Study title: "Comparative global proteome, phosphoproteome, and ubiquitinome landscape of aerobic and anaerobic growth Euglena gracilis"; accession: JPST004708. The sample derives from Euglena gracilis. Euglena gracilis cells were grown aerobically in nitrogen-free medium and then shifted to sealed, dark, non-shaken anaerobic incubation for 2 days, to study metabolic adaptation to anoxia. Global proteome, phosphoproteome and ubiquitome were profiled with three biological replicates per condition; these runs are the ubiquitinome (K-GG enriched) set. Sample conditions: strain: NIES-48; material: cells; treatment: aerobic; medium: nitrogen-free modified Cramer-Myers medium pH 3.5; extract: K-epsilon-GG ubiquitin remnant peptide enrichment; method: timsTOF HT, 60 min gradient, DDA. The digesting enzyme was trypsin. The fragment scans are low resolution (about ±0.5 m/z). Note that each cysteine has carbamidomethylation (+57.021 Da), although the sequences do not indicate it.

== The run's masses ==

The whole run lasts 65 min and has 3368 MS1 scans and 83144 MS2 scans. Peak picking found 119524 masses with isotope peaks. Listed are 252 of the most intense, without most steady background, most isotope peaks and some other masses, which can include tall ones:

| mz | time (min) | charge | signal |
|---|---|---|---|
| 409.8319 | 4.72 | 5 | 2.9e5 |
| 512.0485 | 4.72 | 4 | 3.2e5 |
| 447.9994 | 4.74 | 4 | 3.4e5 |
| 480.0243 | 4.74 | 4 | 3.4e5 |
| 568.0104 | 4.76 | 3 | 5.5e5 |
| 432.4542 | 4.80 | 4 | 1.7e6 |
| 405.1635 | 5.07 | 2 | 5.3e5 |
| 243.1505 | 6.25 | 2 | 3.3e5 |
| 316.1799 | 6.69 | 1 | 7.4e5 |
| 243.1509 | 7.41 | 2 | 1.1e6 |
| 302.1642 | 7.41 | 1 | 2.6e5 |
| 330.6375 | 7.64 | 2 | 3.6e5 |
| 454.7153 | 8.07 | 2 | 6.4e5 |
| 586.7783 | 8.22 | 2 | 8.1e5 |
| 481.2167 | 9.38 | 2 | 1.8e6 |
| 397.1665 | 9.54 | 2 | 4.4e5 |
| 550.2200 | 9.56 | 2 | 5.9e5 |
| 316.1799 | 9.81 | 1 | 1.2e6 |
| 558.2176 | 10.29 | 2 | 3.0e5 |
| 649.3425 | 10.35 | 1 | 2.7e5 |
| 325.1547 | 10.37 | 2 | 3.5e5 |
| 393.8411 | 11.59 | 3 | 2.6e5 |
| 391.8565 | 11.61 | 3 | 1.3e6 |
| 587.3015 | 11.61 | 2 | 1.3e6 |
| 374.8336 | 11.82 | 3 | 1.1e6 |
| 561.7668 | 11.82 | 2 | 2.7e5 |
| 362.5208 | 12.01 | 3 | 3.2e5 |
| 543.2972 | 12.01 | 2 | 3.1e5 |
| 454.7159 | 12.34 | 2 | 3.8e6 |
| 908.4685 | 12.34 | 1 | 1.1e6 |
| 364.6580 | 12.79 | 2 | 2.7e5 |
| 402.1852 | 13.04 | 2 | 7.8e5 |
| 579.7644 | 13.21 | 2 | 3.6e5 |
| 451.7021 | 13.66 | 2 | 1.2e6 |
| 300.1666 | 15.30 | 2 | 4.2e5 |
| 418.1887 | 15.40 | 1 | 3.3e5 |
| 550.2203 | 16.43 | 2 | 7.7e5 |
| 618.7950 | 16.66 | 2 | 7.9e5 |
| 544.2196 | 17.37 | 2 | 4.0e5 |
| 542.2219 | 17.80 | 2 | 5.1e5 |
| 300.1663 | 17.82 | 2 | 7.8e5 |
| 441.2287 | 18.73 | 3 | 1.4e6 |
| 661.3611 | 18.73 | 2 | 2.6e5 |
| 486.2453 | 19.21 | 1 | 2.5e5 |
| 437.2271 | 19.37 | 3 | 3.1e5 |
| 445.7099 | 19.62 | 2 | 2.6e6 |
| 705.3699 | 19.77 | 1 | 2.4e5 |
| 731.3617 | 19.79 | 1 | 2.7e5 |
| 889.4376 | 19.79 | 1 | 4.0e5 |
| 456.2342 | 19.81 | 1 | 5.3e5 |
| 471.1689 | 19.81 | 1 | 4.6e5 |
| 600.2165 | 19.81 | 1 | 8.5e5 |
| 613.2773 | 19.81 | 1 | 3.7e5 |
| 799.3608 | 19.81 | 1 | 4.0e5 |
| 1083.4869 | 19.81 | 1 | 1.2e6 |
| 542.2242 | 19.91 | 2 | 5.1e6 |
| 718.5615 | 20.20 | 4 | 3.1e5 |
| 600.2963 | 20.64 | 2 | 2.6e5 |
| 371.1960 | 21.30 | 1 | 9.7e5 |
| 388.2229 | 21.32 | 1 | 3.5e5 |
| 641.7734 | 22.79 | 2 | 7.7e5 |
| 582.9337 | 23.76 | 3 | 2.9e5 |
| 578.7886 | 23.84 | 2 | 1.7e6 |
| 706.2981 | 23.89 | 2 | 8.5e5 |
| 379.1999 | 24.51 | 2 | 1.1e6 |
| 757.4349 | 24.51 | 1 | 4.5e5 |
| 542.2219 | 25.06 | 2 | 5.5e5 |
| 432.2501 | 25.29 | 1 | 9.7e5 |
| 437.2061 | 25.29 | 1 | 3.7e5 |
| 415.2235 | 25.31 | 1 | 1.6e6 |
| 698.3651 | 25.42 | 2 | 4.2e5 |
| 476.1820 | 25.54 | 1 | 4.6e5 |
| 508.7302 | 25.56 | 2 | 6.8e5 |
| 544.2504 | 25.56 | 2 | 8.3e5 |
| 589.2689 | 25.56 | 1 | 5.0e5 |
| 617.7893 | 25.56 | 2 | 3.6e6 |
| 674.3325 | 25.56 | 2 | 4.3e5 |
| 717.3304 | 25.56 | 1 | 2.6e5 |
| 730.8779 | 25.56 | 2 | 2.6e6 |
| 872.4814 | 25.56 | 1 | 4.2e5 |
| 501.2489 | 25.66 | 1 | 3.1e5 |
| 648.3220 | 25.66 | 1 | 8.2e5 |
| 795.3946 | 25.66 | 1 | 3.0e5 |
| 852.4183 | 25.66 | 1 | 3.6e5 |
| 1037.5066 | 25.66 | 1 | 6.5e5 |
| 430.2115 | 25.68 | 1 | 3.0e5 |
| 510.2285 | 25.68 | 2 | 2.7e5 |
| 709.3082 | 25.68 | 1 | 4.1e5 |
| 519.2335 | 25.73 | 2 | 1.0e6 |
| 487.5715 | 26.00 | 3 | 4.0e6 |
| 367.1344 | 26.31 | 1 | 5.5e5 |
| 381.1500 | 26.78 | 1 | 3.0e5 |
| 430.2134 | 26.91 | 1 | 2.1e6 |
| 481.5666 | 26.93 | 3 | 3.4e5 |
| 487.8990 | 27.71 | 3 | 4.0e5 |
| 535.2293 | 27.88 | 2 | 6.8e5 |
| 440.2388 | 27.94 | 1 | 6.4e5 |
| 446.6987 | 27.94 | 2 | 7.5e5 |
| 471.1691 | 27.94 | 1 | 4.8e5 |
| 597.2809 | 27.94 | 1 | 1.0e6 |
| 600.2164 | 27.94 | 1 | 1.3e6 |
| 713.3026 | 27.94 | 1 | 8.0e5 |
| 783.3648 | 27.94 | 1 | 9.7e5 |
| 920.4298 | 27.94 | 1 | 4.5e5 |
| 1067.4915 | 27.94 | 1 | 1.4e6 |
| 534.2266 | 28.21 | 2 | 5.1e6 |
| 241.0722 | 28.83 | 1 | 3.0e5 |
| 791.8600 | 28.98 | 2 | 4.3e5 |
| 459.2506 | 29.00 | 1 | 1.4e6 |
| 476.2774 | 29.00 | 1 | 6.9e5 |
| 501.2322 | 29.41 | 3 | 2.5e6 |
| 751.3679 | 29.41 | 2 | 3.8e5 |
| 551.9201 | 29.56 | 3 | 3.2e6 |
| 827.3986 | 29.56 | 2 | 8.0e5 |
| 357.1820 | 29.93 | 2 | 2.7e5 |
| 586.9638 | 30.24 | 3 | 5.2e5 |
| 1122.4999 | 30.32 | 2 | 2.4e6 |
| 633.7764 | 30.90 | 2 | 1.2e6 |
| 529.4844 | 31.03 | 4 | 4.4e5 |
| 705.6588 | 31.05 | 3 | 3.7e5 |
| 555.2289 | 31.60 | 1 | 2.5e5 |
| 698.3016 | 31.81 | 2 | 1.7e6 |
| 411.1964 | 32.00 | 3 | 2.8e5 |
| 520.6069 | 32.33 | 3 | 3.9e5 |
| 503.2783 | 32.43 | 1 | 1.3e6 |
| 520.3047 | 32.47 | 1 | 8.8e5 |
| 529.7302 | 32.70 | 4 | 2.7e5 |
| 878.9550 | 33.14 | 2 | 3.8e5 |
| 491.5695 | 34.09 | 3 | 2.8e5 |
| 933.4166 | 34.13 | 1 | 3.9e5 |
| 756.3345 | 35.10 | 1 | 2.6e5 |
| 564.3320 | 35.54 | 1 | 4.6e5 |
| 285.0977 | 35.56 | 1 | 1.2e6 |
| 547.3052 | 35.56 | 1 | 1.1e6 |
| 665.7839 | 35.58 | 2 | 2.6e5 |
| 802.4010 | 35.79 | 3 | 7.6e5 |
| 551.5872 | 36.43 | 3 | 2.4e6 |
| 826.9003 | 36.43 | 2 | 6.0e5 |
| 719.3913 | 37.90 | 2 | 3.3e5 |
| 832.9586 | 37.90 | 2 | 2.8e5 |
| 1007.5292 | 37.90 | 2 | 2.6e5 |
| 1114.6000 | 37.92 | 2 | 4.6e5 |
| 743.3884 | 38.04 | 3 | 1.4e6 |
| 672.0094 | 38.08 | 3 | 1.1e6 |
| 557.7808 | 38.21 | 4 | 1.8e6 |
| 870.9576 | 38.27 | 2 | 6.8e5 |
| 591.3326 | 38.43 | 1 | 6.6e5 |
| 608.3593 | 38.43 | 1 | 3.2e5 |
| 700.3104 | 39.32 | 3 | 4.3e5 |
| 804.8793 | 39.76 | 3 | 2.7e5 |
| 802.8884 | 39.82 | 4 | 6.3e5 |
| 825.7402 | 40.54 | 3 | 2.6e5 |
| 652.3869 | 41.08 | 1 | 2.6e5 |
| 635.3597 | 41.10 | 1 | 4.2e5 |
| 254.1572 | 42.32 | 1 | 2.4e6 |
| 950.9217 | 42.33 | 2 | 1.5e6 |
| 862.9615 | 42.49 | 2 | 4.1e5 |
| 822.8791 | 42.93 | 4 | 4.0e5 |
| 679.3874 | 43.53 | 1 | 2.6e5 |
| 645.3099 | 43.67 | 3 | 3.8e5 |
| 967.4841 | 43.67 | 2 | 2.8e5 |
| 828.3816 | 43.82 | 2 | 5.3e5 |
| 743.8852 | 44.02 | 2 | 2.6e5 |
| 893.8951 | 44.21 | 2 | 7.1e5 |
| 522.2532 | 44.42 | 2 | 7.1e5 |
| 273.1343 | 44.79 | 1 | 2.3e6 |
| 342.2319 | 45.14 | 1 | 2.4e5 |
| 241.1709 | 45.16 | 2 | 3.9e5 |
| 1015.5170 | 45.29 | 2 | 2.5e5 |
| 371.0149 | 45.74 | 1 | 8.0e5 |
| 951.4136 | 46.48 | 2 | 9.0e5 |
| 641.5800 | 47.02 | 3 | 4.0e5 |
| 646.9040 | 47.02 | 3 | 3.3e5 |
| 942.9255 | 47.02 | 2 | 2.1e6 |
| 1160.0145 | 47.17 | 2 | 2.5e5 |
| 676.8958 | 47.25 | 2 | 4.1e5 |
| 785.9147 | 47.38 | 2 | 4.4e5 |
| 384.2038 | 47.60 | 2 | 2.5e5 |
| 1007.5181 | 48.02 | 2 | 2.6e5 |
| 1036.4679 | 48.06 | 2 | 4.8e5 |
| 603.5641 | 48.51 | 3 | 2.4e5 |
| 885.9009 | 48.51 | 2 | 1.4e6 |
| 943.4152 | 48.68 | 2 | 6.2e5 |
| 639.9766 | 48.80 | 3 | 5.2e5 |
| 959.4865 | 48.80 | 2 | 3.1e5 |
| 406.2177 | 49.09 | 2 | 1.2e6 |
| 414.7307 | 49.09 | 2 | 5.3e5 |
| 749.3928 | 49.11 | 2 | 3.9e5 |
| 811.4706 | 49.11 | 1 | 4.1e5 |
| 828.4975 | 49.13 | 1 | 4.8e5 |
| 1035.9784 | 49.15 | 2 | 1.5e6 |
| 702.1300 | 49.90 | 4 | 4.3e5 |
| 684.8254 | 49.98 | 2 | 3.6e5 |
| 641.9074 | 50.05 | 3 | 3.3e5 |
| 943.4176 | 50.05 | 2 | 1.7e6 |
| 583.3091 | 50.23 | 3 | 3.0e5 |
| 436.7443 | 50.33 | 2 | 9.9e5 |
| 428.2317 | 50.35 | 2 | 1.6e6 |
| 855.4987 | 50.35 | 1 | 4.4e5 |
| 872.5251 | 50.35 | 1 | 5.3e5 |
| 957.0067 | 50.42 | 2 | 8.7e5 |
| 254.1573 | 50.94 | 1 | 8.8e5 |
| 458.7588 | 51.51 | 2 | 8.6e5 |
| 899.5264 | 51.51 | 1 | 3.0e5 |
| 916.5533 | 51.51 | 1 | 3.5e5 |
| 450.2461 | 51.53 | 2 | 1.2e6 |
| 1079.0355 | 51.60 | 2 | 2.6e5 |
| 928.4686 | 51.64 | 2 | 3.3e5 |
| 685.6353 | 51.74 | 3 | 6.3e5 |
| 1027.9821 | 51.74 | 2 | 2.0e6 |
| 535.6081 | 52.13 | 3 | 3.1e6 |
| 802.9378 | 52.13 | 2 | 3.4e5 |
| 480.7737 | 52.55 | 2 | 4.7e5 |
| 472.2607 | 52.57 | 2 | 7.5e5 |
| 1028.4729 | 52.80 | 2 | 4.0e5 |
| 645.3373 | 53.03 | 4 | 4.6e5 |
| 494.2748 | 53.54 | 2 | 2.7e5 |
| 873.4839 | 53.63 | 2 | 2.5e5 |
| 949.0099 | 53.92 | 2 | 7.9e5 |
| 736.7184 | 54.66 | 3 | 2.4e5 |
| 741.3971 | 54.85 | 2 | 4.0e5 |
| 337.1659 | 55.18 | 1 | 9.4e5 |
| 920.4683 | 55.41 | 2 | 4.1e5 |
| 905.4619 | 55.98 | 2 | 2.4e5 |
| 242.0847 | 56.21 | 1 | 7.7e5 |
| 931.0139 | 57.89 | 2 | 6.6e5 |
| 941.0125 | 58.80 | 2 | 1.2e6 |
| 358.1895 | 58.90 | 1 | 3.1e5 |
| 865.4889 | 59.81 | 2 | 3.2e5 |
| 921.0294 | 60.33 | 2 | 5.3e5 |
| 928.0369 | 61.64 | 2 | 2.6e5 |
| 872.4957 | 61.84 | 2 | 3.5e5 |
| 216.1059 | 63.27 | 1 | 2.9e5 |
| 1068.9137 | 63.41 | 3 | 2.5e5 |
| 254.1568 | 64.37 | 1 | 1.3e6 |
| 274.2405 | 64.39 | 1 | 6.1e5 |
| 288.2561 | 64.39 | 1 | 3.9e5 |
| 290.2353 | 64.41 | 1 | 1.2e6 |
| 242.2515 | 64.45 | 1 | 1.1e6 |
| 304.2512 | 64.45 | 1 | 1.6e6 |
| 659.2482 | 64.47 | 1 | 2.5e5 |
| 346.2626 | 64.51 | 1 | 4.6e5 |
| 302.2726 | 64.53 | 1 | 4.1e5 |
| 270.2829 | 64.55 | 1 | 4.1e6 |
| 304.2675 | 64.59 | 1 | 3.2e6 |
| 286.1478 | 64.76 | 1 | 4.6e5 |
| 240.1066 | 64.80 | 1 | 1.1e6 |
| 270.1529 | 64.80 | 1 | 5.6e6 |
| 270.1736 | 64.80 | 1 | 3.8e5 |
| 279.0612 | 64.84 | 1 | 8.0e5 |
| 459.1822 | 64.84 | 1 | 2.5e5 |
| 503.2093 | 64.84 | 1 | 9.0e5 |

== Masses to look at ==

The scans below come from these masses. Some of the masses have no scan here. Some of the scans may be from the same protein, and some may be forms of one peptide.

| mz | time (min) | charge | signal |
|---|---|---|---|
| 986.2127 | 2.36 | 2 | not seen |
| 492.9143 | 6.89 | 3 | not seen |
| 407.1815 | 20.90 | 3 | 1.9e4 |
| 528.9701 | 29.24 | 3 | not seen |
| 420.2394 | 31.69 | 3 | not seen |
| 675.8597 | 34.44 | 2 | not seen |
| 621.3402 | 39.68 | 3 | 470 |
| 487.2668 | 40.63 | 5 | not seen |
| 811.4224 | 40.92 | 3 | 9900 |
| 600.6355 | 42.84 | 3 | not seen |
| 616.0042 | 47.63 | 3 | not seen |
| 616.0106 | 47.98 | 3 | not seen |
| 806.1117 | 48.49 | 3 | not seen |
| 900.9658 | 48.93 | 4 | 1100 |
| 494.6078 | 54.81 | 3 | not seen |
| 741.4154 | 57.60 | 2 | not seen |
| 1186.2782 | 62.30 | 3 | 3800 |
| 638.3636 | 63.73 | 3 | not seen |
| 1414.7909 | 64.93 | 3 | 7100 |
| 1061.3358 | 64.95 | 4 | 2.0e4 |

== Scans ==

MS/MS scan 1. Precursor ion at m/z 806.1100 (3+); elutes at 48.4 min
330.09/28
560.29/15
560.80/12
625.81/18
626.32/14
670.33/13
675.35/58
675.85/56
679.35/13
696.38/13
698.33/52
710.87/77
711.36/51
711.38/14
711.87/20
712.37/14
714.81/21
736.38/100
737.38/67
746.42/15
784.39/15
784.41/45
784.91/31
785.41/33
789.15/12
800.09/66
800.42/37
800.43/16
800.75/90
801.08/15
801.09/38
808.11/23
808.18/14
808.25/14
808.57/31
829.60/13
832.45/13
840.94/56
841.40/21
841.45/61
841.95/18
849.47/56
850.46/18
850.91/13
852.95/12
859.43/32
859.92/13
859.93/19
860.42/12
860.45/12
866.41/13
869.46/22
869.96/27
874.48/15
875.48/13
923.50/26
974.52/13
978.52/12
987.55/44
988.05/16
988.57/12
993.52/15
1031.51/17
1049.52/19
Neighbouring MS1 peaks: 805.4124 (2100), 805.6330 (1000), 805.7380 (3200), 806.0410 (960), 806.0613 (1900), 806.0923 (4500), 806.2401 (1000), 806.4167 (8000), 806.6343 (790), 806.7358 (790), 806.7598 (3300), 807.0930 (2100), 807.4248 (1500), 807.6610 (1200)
Putative IDs: {"EAEIKHARLAMVAFLGFATAAAK": "firm"}
Protein: Chloroplast light-harvesting protein CP29 Lhcb4 (A4QPH7, Euglena gracilis)
Ion assignments: 736.38 = y8 | 710.87 = b13^2 | 800.09 = prec-18^3 | 841.45 = b15^2 | 675.35 = b12^2 | 849.47 = y9 | 784.41 = b14^2 | 987.55 = y19^2 | 330.09 = b3 | 923.50 = y18^2 | 869.46 = b16^2 | 625.81 = b11^2 | 850.46 = y9 iso1 | 1031.51 = b9-17 | 560.29 = b10^2 | 679.35 = y7

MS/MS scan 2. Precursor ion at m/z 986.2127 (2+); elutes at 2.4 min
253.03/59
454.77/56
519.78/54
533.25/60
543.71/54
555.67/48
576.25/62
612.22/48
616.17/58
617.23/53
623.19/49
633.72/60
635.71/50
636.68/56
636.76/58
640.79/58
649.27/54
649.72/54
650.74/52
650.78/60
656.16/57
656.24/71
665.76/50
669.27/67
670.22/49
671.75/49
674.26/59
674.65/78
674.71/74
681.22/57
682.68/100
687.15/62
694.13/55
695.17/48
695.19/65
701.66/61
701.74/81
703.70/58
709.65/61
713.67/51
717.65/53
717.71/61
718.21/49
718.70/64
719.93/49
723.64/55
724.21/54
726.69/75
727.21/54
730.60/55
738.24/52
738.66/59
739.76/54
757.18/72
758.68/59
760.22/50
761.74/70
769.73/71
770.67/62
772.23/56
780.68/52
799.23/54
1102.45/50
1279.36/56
Putative IDs: none found

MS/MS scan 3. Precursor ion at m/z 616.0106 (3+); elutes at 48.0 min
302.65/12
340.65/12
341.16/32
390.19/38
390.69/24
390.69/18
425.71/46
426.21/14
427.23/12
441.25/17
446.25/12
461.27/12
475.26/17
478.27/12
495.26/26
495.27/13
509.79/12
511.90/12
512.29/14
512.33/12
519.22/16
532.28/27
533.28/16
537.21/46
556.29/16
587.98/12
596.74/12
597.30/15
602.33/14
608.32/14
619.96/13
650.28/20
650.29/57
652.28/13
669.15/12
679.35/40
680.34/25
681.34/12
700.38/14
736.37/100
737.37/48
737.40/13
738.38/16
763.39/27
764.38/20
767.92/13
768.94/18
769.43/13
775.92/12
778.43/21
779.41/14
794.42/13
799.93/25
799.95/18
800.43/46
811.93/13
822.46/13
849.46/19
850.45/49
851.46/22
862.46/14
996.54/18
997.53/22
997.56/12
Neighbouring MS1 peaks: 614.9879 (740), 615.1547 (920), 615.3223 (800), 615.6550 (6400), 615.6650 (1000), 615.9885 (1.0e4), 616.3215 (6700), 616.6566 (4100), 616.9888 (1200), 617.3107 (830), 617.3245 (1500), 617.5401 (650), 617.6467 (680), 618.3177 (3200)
Compared with scan 1, the neutral mass is about 570.30 Da lighter. The peaks in common include scan 1's y7, y8 and y9. Shifted by that mass, divided by the ion's charge: scan 1's b11^2 to 341.16 (b6^2 here).
Putative IDs: {"HARLAMVAFLGFATAAAK": "firm"}
Protein: Chloroplast light-harvesting protein CP29 Lhcb4 (A4QPH7, Euglena gracilis)
Ion assignments: 736.37 = y8 | 850.45 = b8 or b17^2 | 737.37 = y8 iso1 | 425.71 = y9^2 or b8^2 | 679.35 = y7 | 390.19 = b7^2 or b11^3 | 341.16 = b6^2 | 532.28 = y6 | 997.53 = b9 | 849.46 = y9 | 996.54 = y10 | 822.46 = a8 | 478.27 = b4 | 461.27 = y5

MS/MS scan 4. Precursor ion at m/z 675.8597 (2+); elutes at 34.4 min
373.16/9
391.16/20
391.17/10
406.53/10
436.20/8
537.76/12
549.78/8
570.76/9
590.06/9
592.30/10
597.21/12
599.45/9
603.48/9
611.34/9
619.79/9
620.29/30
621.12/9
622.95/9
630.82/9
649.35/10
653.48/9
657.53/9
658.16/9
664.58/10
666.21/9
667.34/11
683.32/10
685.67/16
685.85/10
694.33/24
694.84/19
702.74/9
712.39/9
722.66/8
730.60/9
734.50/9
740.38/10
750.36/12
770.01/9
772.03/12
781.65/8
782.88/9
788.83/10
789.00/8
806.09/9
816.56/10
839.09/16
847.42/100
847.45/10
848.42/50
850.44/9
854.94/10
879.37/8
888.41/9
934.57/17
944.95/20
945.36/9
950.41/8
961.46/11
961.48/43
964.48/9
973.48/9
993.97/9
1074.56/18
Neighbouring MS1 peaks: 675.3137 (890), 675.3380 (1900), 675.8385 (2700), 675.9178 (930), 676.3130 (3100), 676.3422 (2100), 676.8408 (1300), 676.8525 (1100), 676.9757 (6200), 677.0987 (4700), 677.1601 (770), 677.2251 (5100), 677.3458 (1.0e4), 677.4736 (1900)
Putative IDs: {"IYINPGTGVGGFR": "firm"}
Protein: 40S small subunit ribosomal protein eS19 (A0A7L5NZT1, Euglena gracilis)
Ion assignments: 847.42 = y9 | 961.48 = y10 | 1074.56 = y11 | 537.76 = y11^2 | 750.36 = y8 | 592.30 = y6 | 436.20 = y4

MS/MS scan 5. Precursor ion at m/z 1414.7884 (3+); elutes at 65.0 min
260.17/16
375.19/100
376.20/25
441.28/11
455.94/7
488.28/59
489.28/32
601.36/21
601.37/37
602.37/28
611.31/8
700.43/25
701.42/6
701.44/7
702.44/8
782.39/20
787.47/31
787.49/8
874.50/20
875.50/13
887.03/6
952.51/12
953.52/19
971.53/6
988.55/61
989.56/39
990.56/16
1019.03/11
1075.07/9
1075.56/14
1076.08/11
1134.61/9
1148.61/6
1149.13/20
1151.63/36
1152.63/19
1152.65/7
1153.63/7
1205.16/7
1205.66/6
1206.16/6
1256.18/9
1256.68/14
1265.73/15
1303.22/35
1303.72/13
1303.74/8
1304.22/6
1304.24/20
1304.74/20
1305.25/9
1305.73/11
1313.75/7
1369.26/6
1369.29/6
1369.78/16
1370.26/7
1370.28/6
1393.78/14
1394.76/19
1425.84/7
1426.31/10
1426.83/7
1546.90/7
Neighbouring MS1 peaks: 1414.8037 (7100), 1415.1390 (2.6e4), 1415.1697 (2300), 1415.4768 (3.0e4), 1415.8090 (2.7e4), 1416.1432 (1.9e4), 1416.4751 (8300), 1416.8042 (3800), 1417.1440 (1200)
Putative IDs: {"VLPGWGTAGIM(ox)LIFMTLFAIFLTIILEIYNSSVILDIK": "tentative", "VLPGWGTAGIMLIFM(ox)TLFAIFLTIILEIYNSSVILDIK": "tentative"}
Protein: Photosystem II reaction center protein H (psbH, P31555, Euglena gracilis)
Ion assignments (top candidate): 375.19 = y3 | 988.55 = y9 | 488.28 = y4 | 989.56 = y9 iso1 | 601.37 = y5 | 1151.63 = y10 | 1303.22 = b24-18^2 | 787.47 = y7 | 700.43 = y6 | 376.20 = y3 iso1 | 874.50 = y8 | 782.39 = b8 | 1152.63 = y10 iso1 | 260.17 = y2 | 1393.78 = y12 | 1075.56 = b20^2 | 875.50 = y8 iso1 | 952.51 = b10 | 1019.03 = b19^2 | 1134.61 = y10-17 | 1205.16 = b22^2 | 1369.26 = b25^2 | 1148.61 = b21^2 | 971.53 = y9-17 | 701.42 = y6 iso1

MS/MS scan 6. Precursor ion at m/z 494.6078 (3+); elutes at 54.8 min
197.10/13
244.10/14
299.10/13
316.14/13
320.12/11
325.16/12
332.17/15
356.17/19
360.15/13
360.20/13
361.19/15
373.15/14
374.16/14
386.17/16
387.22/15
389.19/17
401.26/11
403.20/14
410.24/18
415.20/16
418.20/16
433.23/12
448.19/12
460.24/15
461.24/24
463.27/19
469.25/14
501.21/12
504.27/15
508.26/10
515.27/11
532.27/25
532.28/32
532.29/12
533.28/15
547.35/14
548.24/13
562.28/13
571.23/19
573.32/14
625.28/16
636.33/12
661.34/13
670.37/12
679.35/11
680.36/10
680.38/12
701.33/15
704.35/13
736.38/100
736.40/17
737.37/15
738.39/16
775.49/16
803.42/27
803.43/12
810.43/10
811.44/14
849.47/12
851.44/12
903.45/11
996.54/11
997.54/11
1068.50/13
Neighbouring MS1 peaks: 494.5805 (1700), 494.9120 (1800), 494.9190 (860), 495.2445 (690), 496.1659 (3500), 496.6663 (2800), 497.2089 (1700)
Compared with scan 3, the neutral mass is about 364.21 Da lighter. Shared peaks include that scan's y5, y6, y7, y8, y9 and y10.
Putative IDs: {"LAMVAFLGFATAAAK": "good"}
Protein: Chloroplast light-harvesting protein CP29 Lhcb4 (A4QPH7, Euglena gracilis)
Ion assignments: 736.38 = y8 | 532.28 = y6 | 803.42 = b8 | 461.24 = y5 | 415.20 = b4 | 316.14 = b3 | 360.15 = y4 | 849.47 = y9 | 515.27 = y6-17 | 679.35 = y7 | 996.54 = y10

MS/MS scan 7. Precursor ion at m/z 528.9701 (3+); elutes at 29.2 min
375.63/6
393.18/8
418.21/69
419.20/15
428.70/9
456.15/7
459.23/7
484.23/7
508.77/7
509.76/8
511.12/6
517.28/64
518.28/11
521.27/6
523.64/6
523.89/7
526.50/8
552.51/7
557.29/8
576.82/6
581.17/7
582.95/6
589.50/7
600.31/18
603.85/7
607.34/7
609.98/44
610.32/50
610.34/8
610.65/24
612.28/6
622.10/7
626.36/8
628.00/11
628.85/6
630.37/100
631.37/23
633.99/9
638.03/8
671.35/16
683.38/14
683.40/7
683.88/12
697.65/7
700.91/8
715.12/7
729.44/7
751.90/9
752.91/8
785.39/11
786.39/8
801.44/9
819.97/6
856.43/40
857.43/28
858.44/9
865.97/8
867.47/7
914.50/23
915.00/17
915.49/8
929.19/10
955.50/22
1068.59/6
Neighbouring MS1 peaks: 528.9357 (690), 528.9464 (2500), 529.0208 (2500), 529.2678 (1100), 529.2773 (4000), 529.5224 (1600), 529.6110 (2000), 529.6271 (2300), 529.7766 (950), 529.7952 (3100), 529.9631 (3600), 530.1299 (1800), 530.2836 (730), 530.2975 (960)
Putative IDs: {"KETLQANAVLVSVGR": "firm"}
Protein: Dihydrolipoyl dehydrogenase (lpd, Q6KCL9, Euglena gracilis)
Ion assignments: 630.37 = y6 | 418.21 = y4 | 517.28 = y5 | 856.43 = b8 | 857.43 = b8 iso1 | 914.50 = y9 | 631.37 = y6 iso1 | 955.50 = b9 | 600.31 = b5 | 671.35 = b6 | 419.20 = y4 iso1 | 518.28 = y5 iso1 | 785.39 = b7 | 628.00 = b12^2 | 428.70 = b8^2 | 393.18 = b7^2 | 557.29 = y11^2 | 729.44 = y7 | 1068.59 = b10

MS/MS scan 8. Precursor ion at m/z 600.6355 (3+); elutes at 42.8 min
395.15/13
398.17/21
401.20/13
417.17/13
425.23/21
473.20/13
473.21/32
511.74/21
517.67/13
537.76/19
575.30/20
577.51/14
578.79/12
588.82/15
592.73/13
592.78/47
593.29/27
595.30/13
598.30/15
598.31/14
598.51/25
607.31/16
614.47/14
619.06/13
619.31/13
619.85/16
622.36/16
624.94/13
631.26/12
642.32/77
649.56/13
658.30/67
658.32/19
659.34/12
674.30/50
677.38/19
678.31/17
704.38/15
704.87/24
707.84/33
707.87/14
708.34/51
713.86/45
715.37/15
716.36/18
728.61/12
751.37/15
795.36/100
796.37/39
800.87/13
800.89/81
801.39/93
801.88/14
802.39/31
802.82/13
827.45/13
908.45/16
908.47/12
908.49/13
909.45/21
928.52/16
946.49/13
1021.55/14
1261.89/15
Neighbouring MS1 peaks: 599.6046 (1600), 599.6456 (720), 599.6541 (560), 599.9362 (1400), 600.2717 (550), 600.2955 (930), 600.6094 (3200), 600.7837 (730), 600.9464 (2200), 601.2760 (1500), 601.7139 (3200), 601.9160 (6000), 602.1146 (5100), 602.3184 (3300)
Putative IDs: {"AQWMVYLIHNAPGGSR": "firm"}
Protein: Wax ester synthase/diacylglycerol acyltransferase (WSD2, A0A1E1GJD2, Euglena gracilis)
Ion assignments: 795.36 = y8 | 801.39 = y14^2 | 642.32 = y12^2 | 658.30 = y7 | 708.34 = y13^2 | 592.78 = y11^2 | 796.37 = y8 iso1 | 473.21 = y5 | 511.74 = y10^2 | 398.17 = y8^2 | 908.45 = y9 | 598.30 = b5-18 | 1021.55 = y10

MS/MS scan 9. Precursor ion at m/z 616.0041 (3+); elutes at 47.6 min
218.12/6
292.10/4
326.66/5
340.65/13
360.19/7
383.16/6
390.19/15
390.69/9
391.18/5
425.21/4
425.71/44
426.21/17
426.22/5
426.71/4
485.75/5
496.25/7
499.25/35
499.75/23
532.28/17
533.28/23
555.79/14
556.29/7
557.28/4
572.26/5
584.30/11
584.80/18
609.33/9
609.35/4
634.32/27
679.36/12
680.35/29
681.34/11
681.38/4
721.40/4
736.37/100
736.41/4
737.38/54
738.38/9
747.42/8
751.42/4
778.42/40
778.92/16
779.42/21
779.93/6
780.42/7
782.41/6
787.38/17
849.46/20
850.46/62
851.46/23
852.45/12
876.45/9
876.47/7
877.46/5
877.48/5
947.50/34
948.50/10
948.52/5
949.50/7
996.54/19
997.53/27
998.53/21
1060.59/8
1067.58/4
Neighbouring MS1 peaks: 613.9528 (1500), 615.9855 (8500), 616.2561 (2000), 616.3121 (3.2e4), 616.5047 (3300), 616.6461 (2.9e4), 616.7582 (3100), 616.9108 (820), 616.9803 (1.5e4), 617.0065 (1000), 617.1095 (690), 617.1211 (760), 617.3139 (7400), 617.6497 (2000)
Same precursor as scan 3 and at about the same time. Recurring here: that scan's b9, y6, y7, y8, y9 and y10.
Putative IDs: {"HARLAMVAFLGFATAAAK": "firm"}
Protein: Chloroplast light-harvesting protein CP29 Lhcb4 (A4QPH7, Euglena gracilis)
Ion assignments: 736.37 = y8 | 850.46 = b8 or b17^2 | 680.35 = b6 | 997.53 = b9 | 499.75 = b9^2 | 998.53 = b9 iso1 | 849.46 = y9 | 996.54 = y10 | 584.80 = b11^2 | 532.28 = y6 | 426.21 = b8^2 | 555.79 = b10^2 | 340.65 = b6^2 or y7^2 | 679.36 = y7 | 681.34 = b6 iso1 | 390.69 = b7^2 | 360.19 = y4 | 218.12 = y2 | 425.21 = y9^2 | 751.42 = a7 | 1067.58 = y11

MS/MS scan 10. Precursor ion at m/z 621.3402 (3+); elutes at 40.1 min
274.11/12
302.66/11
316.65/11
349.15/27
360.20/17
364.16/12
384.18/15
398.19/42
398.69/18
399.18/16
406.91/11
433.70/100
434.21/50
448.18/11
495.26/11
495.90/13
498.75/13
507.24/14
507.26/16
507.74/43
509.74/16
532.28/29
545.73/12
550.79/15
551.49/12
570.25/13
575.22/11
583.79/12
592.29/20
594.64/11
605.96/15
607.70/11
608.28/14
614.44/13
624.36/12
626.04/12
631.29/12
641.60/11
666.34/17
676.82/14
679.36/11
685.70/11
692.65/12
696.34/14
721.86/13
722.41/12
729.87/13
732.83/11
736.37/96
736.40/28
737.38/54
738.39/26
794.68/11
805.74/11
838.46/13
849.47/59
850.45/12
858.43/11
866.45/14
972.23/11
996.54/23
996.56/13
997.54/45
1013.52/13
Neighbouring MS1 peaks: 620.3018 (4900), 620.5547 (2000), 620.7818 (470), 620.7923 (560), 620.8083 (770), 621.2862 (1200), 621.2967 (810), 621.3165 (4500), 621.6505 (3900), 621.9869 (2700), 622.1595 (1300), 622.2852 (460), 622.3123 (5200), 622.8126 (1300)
Compared with scan 3, this peptide measures about 15.99 Da heavier. Shared peaks include scan 3's y6, y7, y8, y9 and y10. Moved by the same mass: that scan's b9 to 1013.52.
Putative IDs: {"HARLAM(ox)VAFLGFATAAAK": "firm"}
Protein: Chloroplast light-harvesting protein CP29 Lhcb4 (A4QPH7, Euglena gracilis)
Ion assignments: 433.70 = b8^2 | 736.37 = y8 | 849.47 = y9 | 507.74 = b9^2 | 398.19 = b7^2 | 532.28 = y6 | 996.54 = y10 | 592.29 = b11^2 | 666.34 = b12^2 | 360.20 = y4 | 866.45 = b8 | 696.34 = b6 | 838.46 = a8 | 1013.52 = b9 | 850.45 = y9 iso1 | 679.36 = y7 | 858.43 = b17^2

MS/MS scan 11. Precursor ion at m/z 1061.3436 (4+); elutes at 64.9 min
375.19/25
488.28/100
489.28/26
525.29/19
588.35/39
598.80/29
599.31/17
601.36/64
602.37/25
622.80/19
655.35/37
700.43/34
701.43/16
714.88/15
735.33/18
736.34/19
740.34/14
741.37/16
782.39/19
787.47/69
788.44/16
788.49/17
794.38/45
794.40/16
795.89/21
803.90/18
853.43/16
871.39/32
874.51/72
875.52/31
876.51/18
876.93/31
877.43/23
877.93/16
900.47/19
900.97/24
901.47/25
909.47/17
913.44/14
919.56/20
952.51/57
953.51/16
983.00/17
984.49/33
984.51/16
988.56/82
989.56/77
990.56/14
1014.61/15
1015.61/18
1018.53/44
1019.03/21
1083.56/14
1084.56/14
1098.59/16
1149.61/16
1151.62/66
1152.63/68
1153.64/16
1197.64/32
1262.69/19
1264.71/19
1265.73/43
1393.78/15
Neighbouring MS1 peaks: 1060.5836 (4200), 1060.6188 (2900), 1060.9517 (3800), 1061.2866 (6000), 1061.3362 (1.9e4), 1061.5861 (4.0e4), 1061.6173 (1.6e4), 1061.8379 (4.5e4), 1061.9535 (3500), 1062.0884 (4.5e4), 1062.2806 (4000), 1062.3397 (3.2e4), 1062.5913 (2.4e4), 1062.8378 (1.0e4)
Putative IDs: {"VLPGWGTAGIMLIFM(ox)TLFAIFLTIILEIYNSSVILDIK": "good"}
Protein: Photosystem II reaction center protein H (psbH, P31555, Euglena gracilis)
Ion assignments: 488.28 = y4 | 988.56 = y9 | 874.51 = y8 | 787.47 = y7 | 1151.62 = y10 | 601.36 = y5 | 952.51 = b10 | 1018.53 = b19^2 | 700.43 = y6 | 875.52 = y8 iso1 | 489.28 = y4 iso1 | 602.37 = y5 iso1 | 375.19 = y3 | 525.29 = a5 | 782.39 = b8 | 1264.71 = y11 | 953.51 = b10 iso1 | 701.43 = y6 iso1 | 788.44 = y7 iso1 | 1393.78 = y12 | 1083.56 = b11

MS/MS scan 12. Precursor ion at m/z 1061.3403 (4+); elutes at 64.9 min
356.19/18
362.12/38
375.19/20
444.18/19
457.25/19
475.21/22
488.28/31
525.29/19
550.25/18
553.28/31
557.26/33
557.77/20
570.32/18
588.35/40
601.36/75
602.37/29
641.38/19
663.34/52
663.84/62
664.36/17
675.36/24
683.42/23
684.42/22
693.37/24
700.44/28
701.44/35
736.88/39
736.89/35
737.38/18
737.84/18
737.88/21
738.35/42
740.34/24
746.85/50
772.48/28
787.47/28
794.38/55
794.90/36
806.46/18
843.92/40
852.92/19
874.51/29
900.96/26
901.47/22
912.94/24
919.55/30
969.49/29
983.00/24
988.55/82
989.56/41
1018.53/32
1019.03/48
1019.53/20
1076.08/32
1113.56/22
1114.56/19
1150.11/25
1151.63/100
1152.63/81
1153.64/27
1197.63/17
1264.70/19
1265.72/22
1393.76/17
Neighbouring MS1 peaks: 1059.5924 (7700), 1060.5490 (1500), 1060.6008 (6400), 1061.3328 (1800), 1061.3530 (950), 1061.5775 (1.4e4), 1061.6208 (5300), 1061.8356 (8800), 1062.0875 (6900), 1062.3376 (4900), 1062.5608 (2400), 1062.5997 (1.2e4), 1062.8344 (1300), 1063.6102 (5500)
The same precursor as scan 11 and at about the same time. A modification may sit on another residue here, which would move the fragments between the two sites. The peaks in common include scan 11's y5, y6, y7, y8, y9, y10, y11 and y12.
Putative IDs: {"VLPGWGTAGIM(ox)LIFMTLFAIFLTIILEIYNSSVILDIK": "good"}
Protein: Photosystem II reaction center protein H (psbH, P31555, Euglena gracilis)
Ion assignments: 1151.63 = y10 | 988.55 = y9 | 1152.63 = y10 iso1 | 601.36 = y5 | 1019.03 = b19^2 | 989.56 = y9 iso1 | 553.28 = b5 | 488.28 = y4 | 874.51 = y8 | 602.37 = y5 iso1 | 787.47 = y7 | 700.44 = y6 | 693.37 = b7-18 | 683.42 = y6-17 or a7 | 375.19 = y3 | 1264.70 = y11 | 525.29 = a5 | 1393.76 = y12

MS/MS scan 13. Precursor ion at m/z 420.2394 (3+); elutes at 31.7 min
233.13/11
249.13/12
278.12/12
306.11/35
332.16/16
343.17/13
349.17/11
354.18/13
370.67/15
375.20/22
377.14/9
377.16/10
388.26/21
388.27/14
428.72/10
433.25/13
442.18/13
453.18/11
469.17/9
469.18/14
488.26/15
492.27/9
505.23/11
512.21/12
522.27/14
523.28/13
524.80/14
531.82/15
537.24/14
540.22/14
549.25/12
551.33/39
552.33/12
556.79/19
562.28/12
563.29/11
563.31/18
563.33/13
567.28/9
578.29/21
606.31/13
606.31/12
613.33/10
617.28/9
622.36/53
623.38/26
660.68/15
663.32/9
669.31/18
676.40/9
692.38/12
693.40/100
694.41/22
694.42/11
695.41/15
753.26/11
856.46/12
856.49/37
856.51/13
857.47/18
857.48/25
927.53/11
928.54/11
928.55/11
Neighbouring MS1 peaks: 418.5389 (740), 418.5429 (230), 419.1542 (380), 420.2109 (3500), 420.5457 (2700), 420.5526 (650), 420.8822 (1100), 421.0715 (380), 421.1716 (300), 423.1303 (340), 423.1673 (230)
Putative IDs: {"FIAAYAAYLKK": "firm"}
Protein: 40S small subunit ribosomal protein eS19 (A0A7L5NZT1, Euglena gracilis)
Ion assignments: 693.40 = y6 | 622.36 = y5 | 551.33 = y4 | 856.49 = y7 | 623.38 = y5 iso1 | 694.41 = y6 iso1 | 388.26 = y3 | 556.79 = b10^2 or y10^2 | 332.16 = b3 | 552.33 = y4 iso1 | 233.13 = a2 | 927.53 = y8 | 428.72 = y7^2

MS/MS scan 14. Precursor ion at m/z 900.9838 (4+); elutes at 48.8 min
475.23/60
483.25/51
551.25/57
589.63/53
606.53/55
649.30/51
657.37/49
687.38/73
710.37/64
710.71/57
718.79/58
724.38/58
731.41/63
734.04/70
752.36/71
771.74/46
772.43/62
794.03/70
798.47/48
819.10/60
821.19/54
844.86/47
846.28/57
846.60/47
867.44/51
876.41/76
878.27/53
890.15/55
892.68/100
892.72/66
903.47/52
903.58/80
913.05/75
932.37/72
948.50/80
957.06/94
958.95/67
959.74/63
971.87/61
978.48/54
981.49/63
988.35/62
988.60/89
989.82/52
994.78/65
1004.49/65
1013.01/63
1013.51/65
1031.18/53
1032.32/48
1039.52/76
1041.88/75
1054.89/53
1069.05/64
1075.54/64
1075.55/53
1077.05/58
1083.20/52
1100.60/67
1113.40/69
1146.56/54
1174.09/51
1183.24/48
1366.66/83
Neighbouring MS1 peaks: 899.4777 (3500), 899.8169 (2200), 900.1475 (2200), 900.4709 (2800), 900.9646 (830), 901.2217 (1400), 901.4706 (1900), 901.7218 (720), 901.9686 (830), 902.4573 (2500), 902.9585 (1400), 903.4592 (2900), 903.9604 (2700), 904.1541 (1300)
Putative IDs: unassigned

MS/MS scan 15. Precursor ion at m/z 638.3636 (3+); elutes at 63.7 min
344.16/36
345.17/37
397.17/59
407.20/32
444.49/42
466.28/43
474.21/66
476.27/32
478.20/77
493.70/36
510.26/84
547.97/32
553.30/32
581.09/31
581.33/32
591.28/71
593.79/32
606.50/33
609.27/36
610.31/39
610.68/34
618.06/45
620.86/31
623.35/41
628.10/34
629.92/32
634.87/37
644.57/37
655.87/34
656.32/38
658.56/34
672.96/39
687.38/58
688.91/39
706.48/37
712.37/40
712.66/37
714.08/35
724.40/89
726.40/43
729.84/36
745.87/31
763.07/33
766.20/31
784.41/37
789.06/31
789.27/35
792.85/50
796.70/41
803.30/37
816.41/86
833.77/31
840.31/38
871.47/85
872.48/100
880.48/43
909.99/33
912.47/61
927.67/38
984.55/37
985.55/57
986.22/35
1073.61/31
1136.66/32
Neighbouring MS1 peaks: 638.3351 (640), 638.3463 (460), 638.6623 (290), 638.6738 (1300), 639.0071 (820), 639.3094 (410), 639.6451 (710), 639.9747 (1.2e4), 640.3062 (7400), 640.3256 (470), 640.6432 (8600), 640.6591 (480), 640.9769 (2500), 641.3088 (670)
Putative IDs: {"TYVNLPGAILFTIIYSK": "firm"}
Protein: ADP,ATP carrier protein (E6Y2N7, Euglena gracilis)
Ion assignments: 724.40 = y6 | 816.41 = b8 | 871.47 = y7 | 510.26 = y4 | 478.20 = b4 | 591.28 = b5 | 397.17 = y3 | 623.35 = y5 | 984.55 = y8

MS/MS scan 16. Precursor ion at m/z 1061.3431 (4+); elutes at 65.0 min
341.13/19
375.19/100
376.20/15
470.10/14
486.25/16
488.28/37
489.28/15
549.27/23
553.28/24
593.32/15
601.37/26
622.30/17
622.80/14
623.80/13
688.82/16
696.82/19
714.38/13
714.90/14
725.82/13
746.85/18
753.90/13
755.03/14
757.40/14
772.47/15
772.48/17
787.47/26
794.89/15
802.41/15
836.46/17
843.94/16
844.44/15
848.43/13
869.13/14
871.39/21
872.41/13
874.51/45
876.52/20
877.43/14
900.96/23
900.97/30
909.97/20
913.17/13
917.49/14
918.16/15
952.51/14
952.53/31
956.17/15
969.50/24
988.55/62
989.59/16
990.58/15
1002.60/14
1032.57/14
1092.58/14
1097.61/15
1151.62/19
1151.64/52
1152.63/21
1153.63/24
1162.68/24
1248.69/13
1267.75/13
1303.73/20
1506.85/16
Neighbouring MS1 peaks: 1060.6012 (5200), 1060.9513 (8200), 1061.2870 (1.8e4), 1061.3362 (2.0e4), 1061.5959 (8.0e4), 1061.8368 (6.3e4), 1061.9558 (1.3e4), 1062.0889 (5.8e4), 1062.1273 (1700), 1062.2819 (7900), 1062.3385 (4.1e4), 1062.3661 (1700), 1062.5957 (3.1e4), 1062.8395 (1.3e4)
Putative IDs: {"VLPGWGTAGIM(ox)LIFMTLFAIFLTIILEIYNSSVILDIK": "tentative", "VLPGWGTAGIMLIFM(ox)TLFAIFLTIILEIYNSSVILDIK": "tentative"}
Protein: Photosystem II reaction center protein H (psbH, P31555, Euglena gracilis)
Ion assignments (top candidate): 375.19 = y3 | 988.55 = y9 | 1151.64 = y10 | 874.51 = y8 | 488.28 = y4 | 952.53 = b10 | 787.47 = y7 | 601.37 = y5 | 553.28 = b5 | 1152.63 = y10 iso1 | 1506.85 = y13 | 989.59 = y9 iso1 | 489.28 = y4 iso1 | 376.20 = y3 iso1 | 917.49 = y16^2 | 753.90 = y13^2

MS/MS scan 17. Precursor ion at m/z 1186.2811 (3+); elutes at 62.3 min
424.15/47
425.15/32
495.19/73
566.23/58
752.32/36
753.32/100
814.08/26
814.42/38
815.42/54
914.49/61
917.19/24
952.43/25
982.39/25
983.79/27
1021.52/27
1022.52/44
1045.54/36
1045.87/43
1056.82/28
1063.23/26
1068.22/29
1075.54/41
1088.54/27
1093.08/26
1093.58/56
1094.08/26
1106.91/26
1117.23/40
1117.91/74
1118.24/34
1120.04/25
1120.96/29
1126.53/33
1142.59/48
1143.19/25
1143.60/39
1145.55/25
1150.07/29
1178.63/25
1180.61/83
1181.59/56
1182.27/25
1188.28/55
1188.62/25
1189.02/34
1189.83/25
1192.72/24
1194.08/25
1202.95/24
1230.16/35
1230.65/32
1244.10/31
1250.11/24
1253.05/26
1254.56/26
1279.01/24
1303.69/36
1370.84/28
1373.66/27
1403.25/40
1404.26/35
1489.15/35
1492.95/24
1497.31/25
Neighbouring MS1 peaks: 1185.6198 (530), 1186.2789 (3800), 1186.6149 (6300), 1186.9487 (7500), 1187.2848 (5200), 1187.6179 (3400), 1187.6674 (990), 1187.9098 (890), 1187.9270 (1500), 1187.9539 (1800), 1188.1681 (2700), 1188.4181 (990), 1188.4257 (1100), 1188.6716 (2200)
Putative IDs: {"HARLAMVAFLGFATAAAKTGAGATTAFSIWAASFGN": "good"}
Protein: Chloroplast light-harvesting protein CP29 Lhcb4 (A4QPH7, Euglena gracilis)
Ion assignments: 1180.61 = prec-18^3 | 495.19 = y5 | 914.49 = b18^2 | 566.23 = y6 | 1142.59 = b35^3 | 424.15 = y4 | 1403.25 = b29^2 | 1117.23 = y34^3 | 1045.54 = b32^3 | 752.32 = y7 | 1093.08 = b23^2 | 1254.56 = y12-17 | 1194.08 = b25^2 | 952.43 = y9

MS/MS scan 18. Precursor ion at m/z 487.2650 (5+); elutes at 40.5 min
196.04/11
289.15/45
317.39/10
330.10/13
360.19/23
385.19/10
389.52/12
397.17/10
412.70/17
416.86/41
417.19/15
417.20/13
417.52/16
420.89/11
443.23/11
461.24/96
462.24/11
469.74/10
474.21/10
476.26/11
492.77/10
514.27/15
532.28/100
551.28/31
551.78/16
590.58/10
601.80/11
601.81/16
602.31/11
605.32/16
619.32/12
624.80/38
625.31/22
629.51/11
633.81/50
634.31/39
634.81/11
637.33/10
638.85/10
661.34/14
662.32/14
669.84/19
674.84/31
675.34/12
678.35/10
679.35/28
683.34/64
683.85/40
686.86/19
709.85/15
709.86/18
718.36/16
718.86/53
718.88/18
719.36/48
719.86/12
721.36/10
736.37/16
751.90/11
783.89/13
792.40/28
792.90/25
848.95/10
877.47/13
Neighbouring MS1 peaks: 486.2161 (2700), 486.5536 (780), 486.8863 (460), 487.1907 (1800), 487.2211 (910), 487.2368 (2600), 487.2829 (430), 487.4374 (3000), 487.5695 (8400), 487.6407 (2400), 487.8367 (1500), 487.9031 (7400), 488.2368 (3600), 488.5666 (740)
Relative to scan 1, this peptide measures about 15.98 Da heavier. The peaks in common include that scan's b3, y7 and y8. Shifted by that mass, divided by the ion's charge: that scan's b11^2 to 633.81, b12^2 to 683.34, b13^2 to 718.86, b14^2 to 792.40, b15^2 to 848.95.
Putative IDs: {"EAEIKHARLAM(ox)VAFLGFATAAAK": "firm"}
Protein: Chloroplast light-harvesting protein CP29 Lhcb4 (A4QPH7, Euglena gracilis)
Ion assignments: 532.28 = y6 | 461.24 = y5 | 683.34 = b12^2 | 718.86 = b13^2 | 633.81 = b11^2 | 289.15 = y3 | 624.80 = b11-18^2 | 792.40 = b14^2 | 679.35 = y7 | 360.19 = y4 | 736.37 = y8 | 718.36 = y8-18 | 514.27 = y6-18 | 661.34 = y7-18 | 330.10 = b3 | 877.47 = b16^2 | 443.23 = b4 | 462.24 = y5 iso1 | 848.95 = b15^2

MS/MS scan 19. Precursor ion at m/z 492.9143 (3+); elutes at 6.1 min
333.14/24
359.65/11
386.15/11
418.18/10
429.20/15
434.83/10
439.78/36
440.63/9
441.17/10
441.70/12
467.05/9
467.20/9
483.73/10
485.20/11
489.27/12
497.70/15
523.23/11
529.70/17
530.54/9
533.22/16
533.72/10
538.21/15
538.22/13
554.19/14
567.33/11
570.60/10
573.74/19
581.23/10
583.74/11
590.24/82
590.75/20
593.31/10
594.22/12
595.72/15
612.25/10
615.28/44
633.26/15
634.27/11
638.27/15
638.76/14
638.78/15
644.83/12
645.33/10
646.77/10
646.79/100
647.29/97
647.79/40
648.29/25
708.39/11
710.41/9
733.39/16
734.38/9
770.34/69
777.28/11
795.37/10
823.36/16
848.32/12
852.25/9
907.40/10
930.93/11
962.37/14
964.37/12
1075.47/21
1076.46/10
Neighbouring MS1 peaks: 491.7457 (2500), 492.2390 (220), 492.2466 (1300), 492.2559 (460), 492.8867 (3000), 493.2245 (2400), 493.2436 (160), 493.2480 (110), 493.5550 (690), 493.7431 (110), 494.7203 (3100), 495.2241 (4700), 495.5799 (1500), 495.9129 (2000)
Putative IDs: {"ALLNASHHYHDAK": "firm"}
Protein: Dihydrolipoyl dehydrogenase (lpd, Q6KCL9, Euglena gracilis)
Ion assignments: 646.79 = y11^2 | 590.24 = y10^2 | 770.34 = y6 | 615.28 = y5-18 | 333.14 = y3 | 533.22 = y9^2 | 497.70 = y8^2 | 633.26 = y5 | 907.40 = y7

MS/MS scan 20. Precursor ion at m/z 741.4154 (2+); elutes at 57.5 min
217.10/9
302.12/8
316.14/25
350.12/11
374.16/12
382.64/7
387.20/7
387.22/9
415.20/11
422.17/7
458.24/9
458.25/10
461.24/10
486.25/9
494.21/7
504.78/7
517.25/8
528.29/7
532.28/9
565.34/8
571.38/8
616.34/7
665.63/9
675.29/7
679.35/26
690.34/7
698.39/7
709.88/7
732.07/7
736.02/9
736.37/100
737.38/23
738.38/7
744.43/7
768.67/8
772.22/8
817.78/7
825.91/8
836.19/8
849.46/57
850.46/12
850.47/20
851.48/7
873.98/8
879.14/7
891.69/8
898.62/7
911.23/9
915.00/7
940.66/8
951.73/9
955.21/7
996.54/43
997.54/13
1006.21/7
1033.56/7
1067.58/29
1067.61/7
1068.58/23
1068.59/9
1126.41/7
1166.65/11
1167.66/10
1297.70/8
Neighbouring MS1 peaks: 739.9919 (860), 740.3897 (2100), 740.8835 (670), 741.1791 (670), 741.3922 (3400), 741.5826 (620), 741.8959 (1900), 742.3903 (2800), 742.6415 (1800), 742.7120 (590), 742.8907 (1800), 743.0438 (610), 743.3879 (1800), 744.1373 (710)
The same neutral mass as scan 6, in a different charge state, but 3 min later. The peaks in common include scan 6's b3, b4, y5, y6, y7, y8, y9 and y10.
Putative IDs: {"LAMVAFLGFATAAAK": "firm"}
Protein: Chloroplast light-harvesting protein CP29 Lhcb4 (A4QPH7, Euglena gracilis)
Ion assignments: 736.37 = y8 | 849.46 = y9 | 996.54 = y10 | 1067.58 = y11 | 679.35 = y7 | 316.14 = b3 | 737.38 = y8 iso1 | 997.54 = y10 iso1 | 850.46 = y9 iso1 | 1166.65 = y12 | 415.20 = b4 | 461.24 = y5 | 458.25 = a5 | 486.25 = b5 | 387.22 = a4 | 532.28 = y6 | 1297.70 = y13 | 616.34 = b6-17

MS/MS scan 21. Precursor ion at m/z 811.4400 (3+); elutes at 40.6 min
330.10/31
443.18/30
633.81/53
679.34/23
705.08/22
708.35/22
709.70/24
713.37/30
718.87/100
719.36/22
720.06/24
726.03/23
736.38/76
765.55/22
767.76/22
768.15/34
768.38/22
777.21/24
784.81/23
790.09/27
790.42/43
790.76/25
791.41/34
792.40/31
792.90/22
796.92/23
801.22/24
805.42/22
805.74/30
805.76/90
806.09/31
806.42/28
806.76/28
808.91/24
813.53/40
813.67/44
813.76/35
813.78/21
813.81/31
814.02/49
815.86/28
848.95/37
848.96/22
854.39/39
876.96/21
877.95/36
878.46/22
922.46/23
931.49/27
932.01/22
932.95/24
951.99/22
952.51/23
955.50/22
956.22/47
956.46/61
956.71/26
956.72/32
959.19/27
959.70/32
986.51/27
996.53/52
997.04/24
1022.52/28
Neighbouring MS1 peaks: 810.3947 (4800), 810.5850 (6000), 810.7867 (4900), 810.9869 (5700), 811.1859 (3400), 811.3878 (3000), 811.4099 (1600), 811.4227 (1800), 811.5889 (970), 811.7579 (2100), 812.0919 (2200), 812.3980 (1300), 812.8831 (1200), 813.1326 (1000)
Same neutral mass as scan 18, in a different charge state and at about the same time. Shared peaks include scan 18's b3, b4, b11^2, b13^2, b15^2, b16^2, y7 and y8.
Putative IDs: {"EAEIKHARLAM(ox)VAFLGFATAAAK": "good"}
Protein: Chloroplast light-harvesting protein CP29 Lhcb4 (A4QPH7, Euglena gracilis)
Ion assignments: 718.87 = b13^2 | 805.76 = prec-18^3 | 736.38 = y8 | 633.81 = b11^2 | 996.53 = y10 | 848.95 = b15^2 | 877.95 = b16^2 | 330.10 = b3 | 443.18 = b4 | 986.51 = b18^2 or y19-18^2 | 931.49 = y18^2 | 679.34 = y7 | 708.35 = b6 | 792.90 = b14^2

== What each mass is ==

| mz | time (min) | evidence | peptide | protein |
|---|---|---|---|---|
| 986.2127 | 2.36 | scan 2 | no label | - |
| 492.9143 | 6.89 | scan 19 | ALLNASHHYHDAK | lpd |
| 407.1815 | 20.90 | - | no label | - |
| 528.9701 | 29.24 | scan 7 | KETLQANAVLVSVGR | lpd |
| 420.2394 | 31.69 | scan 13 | FIAAYAAYLKK | 40S small subunit ribosomal protein eS19 (A0A7L5NZT1) |
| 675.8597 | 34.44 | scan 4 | IYINPGTGVGGFR | 40S small subunit ribosomal protein eS19 (A0A7L5NZT1) |
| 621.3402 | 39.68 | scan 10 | HARLAM(ox)VAFLGFATAAAK | Chloroplast light-harvesting protein CP29 Lhcb4 (A4QPH7) |
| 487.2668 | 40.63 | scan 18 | EAEIKHARLAM(ox)VAFLGFATAAAK | Chloroplast light-harvesting protein CP29 Lhcb4 (A4QPH7) |
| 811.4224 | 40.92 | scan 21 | EAEIKHARLAM(ox)VAFLGFATAAAK | Chloroplast light-harvesting protein CP29 Lhcb4 (A4QPH7) |
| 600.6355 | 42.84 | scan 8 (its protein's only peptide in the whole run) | AQWMVYLIHNAPGGSR | WSD2 (rests on one peptide) |
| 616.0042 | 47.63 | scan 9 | HARLAMVAFLGFATAAAK | Chloroplast light-harvesting protein CP29 Lhcb4 (A4QPH7) |
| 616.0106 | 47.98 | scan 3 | HARLAMVAFLGFATAAAK | Chloroplast light-harvesting protein CP29 Lhcb4 (A4QPH7) |
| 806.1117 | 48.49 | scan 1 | EAEIKHARLAMVAFLGFATAAAK | Chloroplast light-harvesting protein CP29 Lhcb4 (A4QPH7) |
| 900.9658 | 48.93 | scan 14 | no label | - |
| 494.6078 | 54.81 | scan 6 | LAMVAFLGFATAAAK | Chloroplast light-harvesting protein CP29 Lhcb4 (A4QPH7) |
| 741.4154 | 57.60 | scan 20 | LAMVAFLGFATAAAK | Chloroplast light-harvesting protein CP29 Lhcb4 (A4QPH7) |
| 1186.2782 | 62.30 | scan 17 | HARLAMVAFLGFATAAAKTGAGATTAFSIWAASFGN | Chloroplast light-harvesting protein CP29 Lhcb4 (A4QPH7) |
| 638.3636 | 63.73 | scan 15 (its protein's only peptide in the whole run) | TYVNLPGAILFTIIYSK | ADP,ATP carrier protein (E6Y2N7) (rests on one peptide) |
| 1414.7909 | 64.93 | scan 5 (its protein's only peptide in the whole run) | VLPGWGTAGIM(ox)LIFMTLFAIFLTIILEIYNSSVILDIK (site uncertain) | psbH (rests on one peptide) |
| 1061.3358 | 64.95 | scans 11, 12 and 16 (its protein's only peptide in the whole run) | VLPGWGTAGIM(ox)LIFMTLFAIFLTIILEIYNSSVILDIK | psbH (rests on one peptide) |

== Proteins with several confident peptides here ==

- Scans 1, 3, 6, 9, 10, 17, 18, 20 and 21: 4 peptides of Chloroplast light-harvesting protein CP29 Lhcb4 (A4QPH7, Euglena gracilis). These scans cover residues 223-263 of its 263 residues.
- Scans 4 and 13: 2 peptides of 40S small subunit ribosomal protein eS19 (A0A7L5NZT1, Euglena gracilis). These scans cover residues 17-27 and 67-79 of its 148 residues.
- Scans 7 and 19: 2 peptides of Dihydrolipoyl dehydrogenase (lpd, Q6KCL9, Euglena gracilis). These scans cover residues 60-72 and 266-280 of its 474 residues.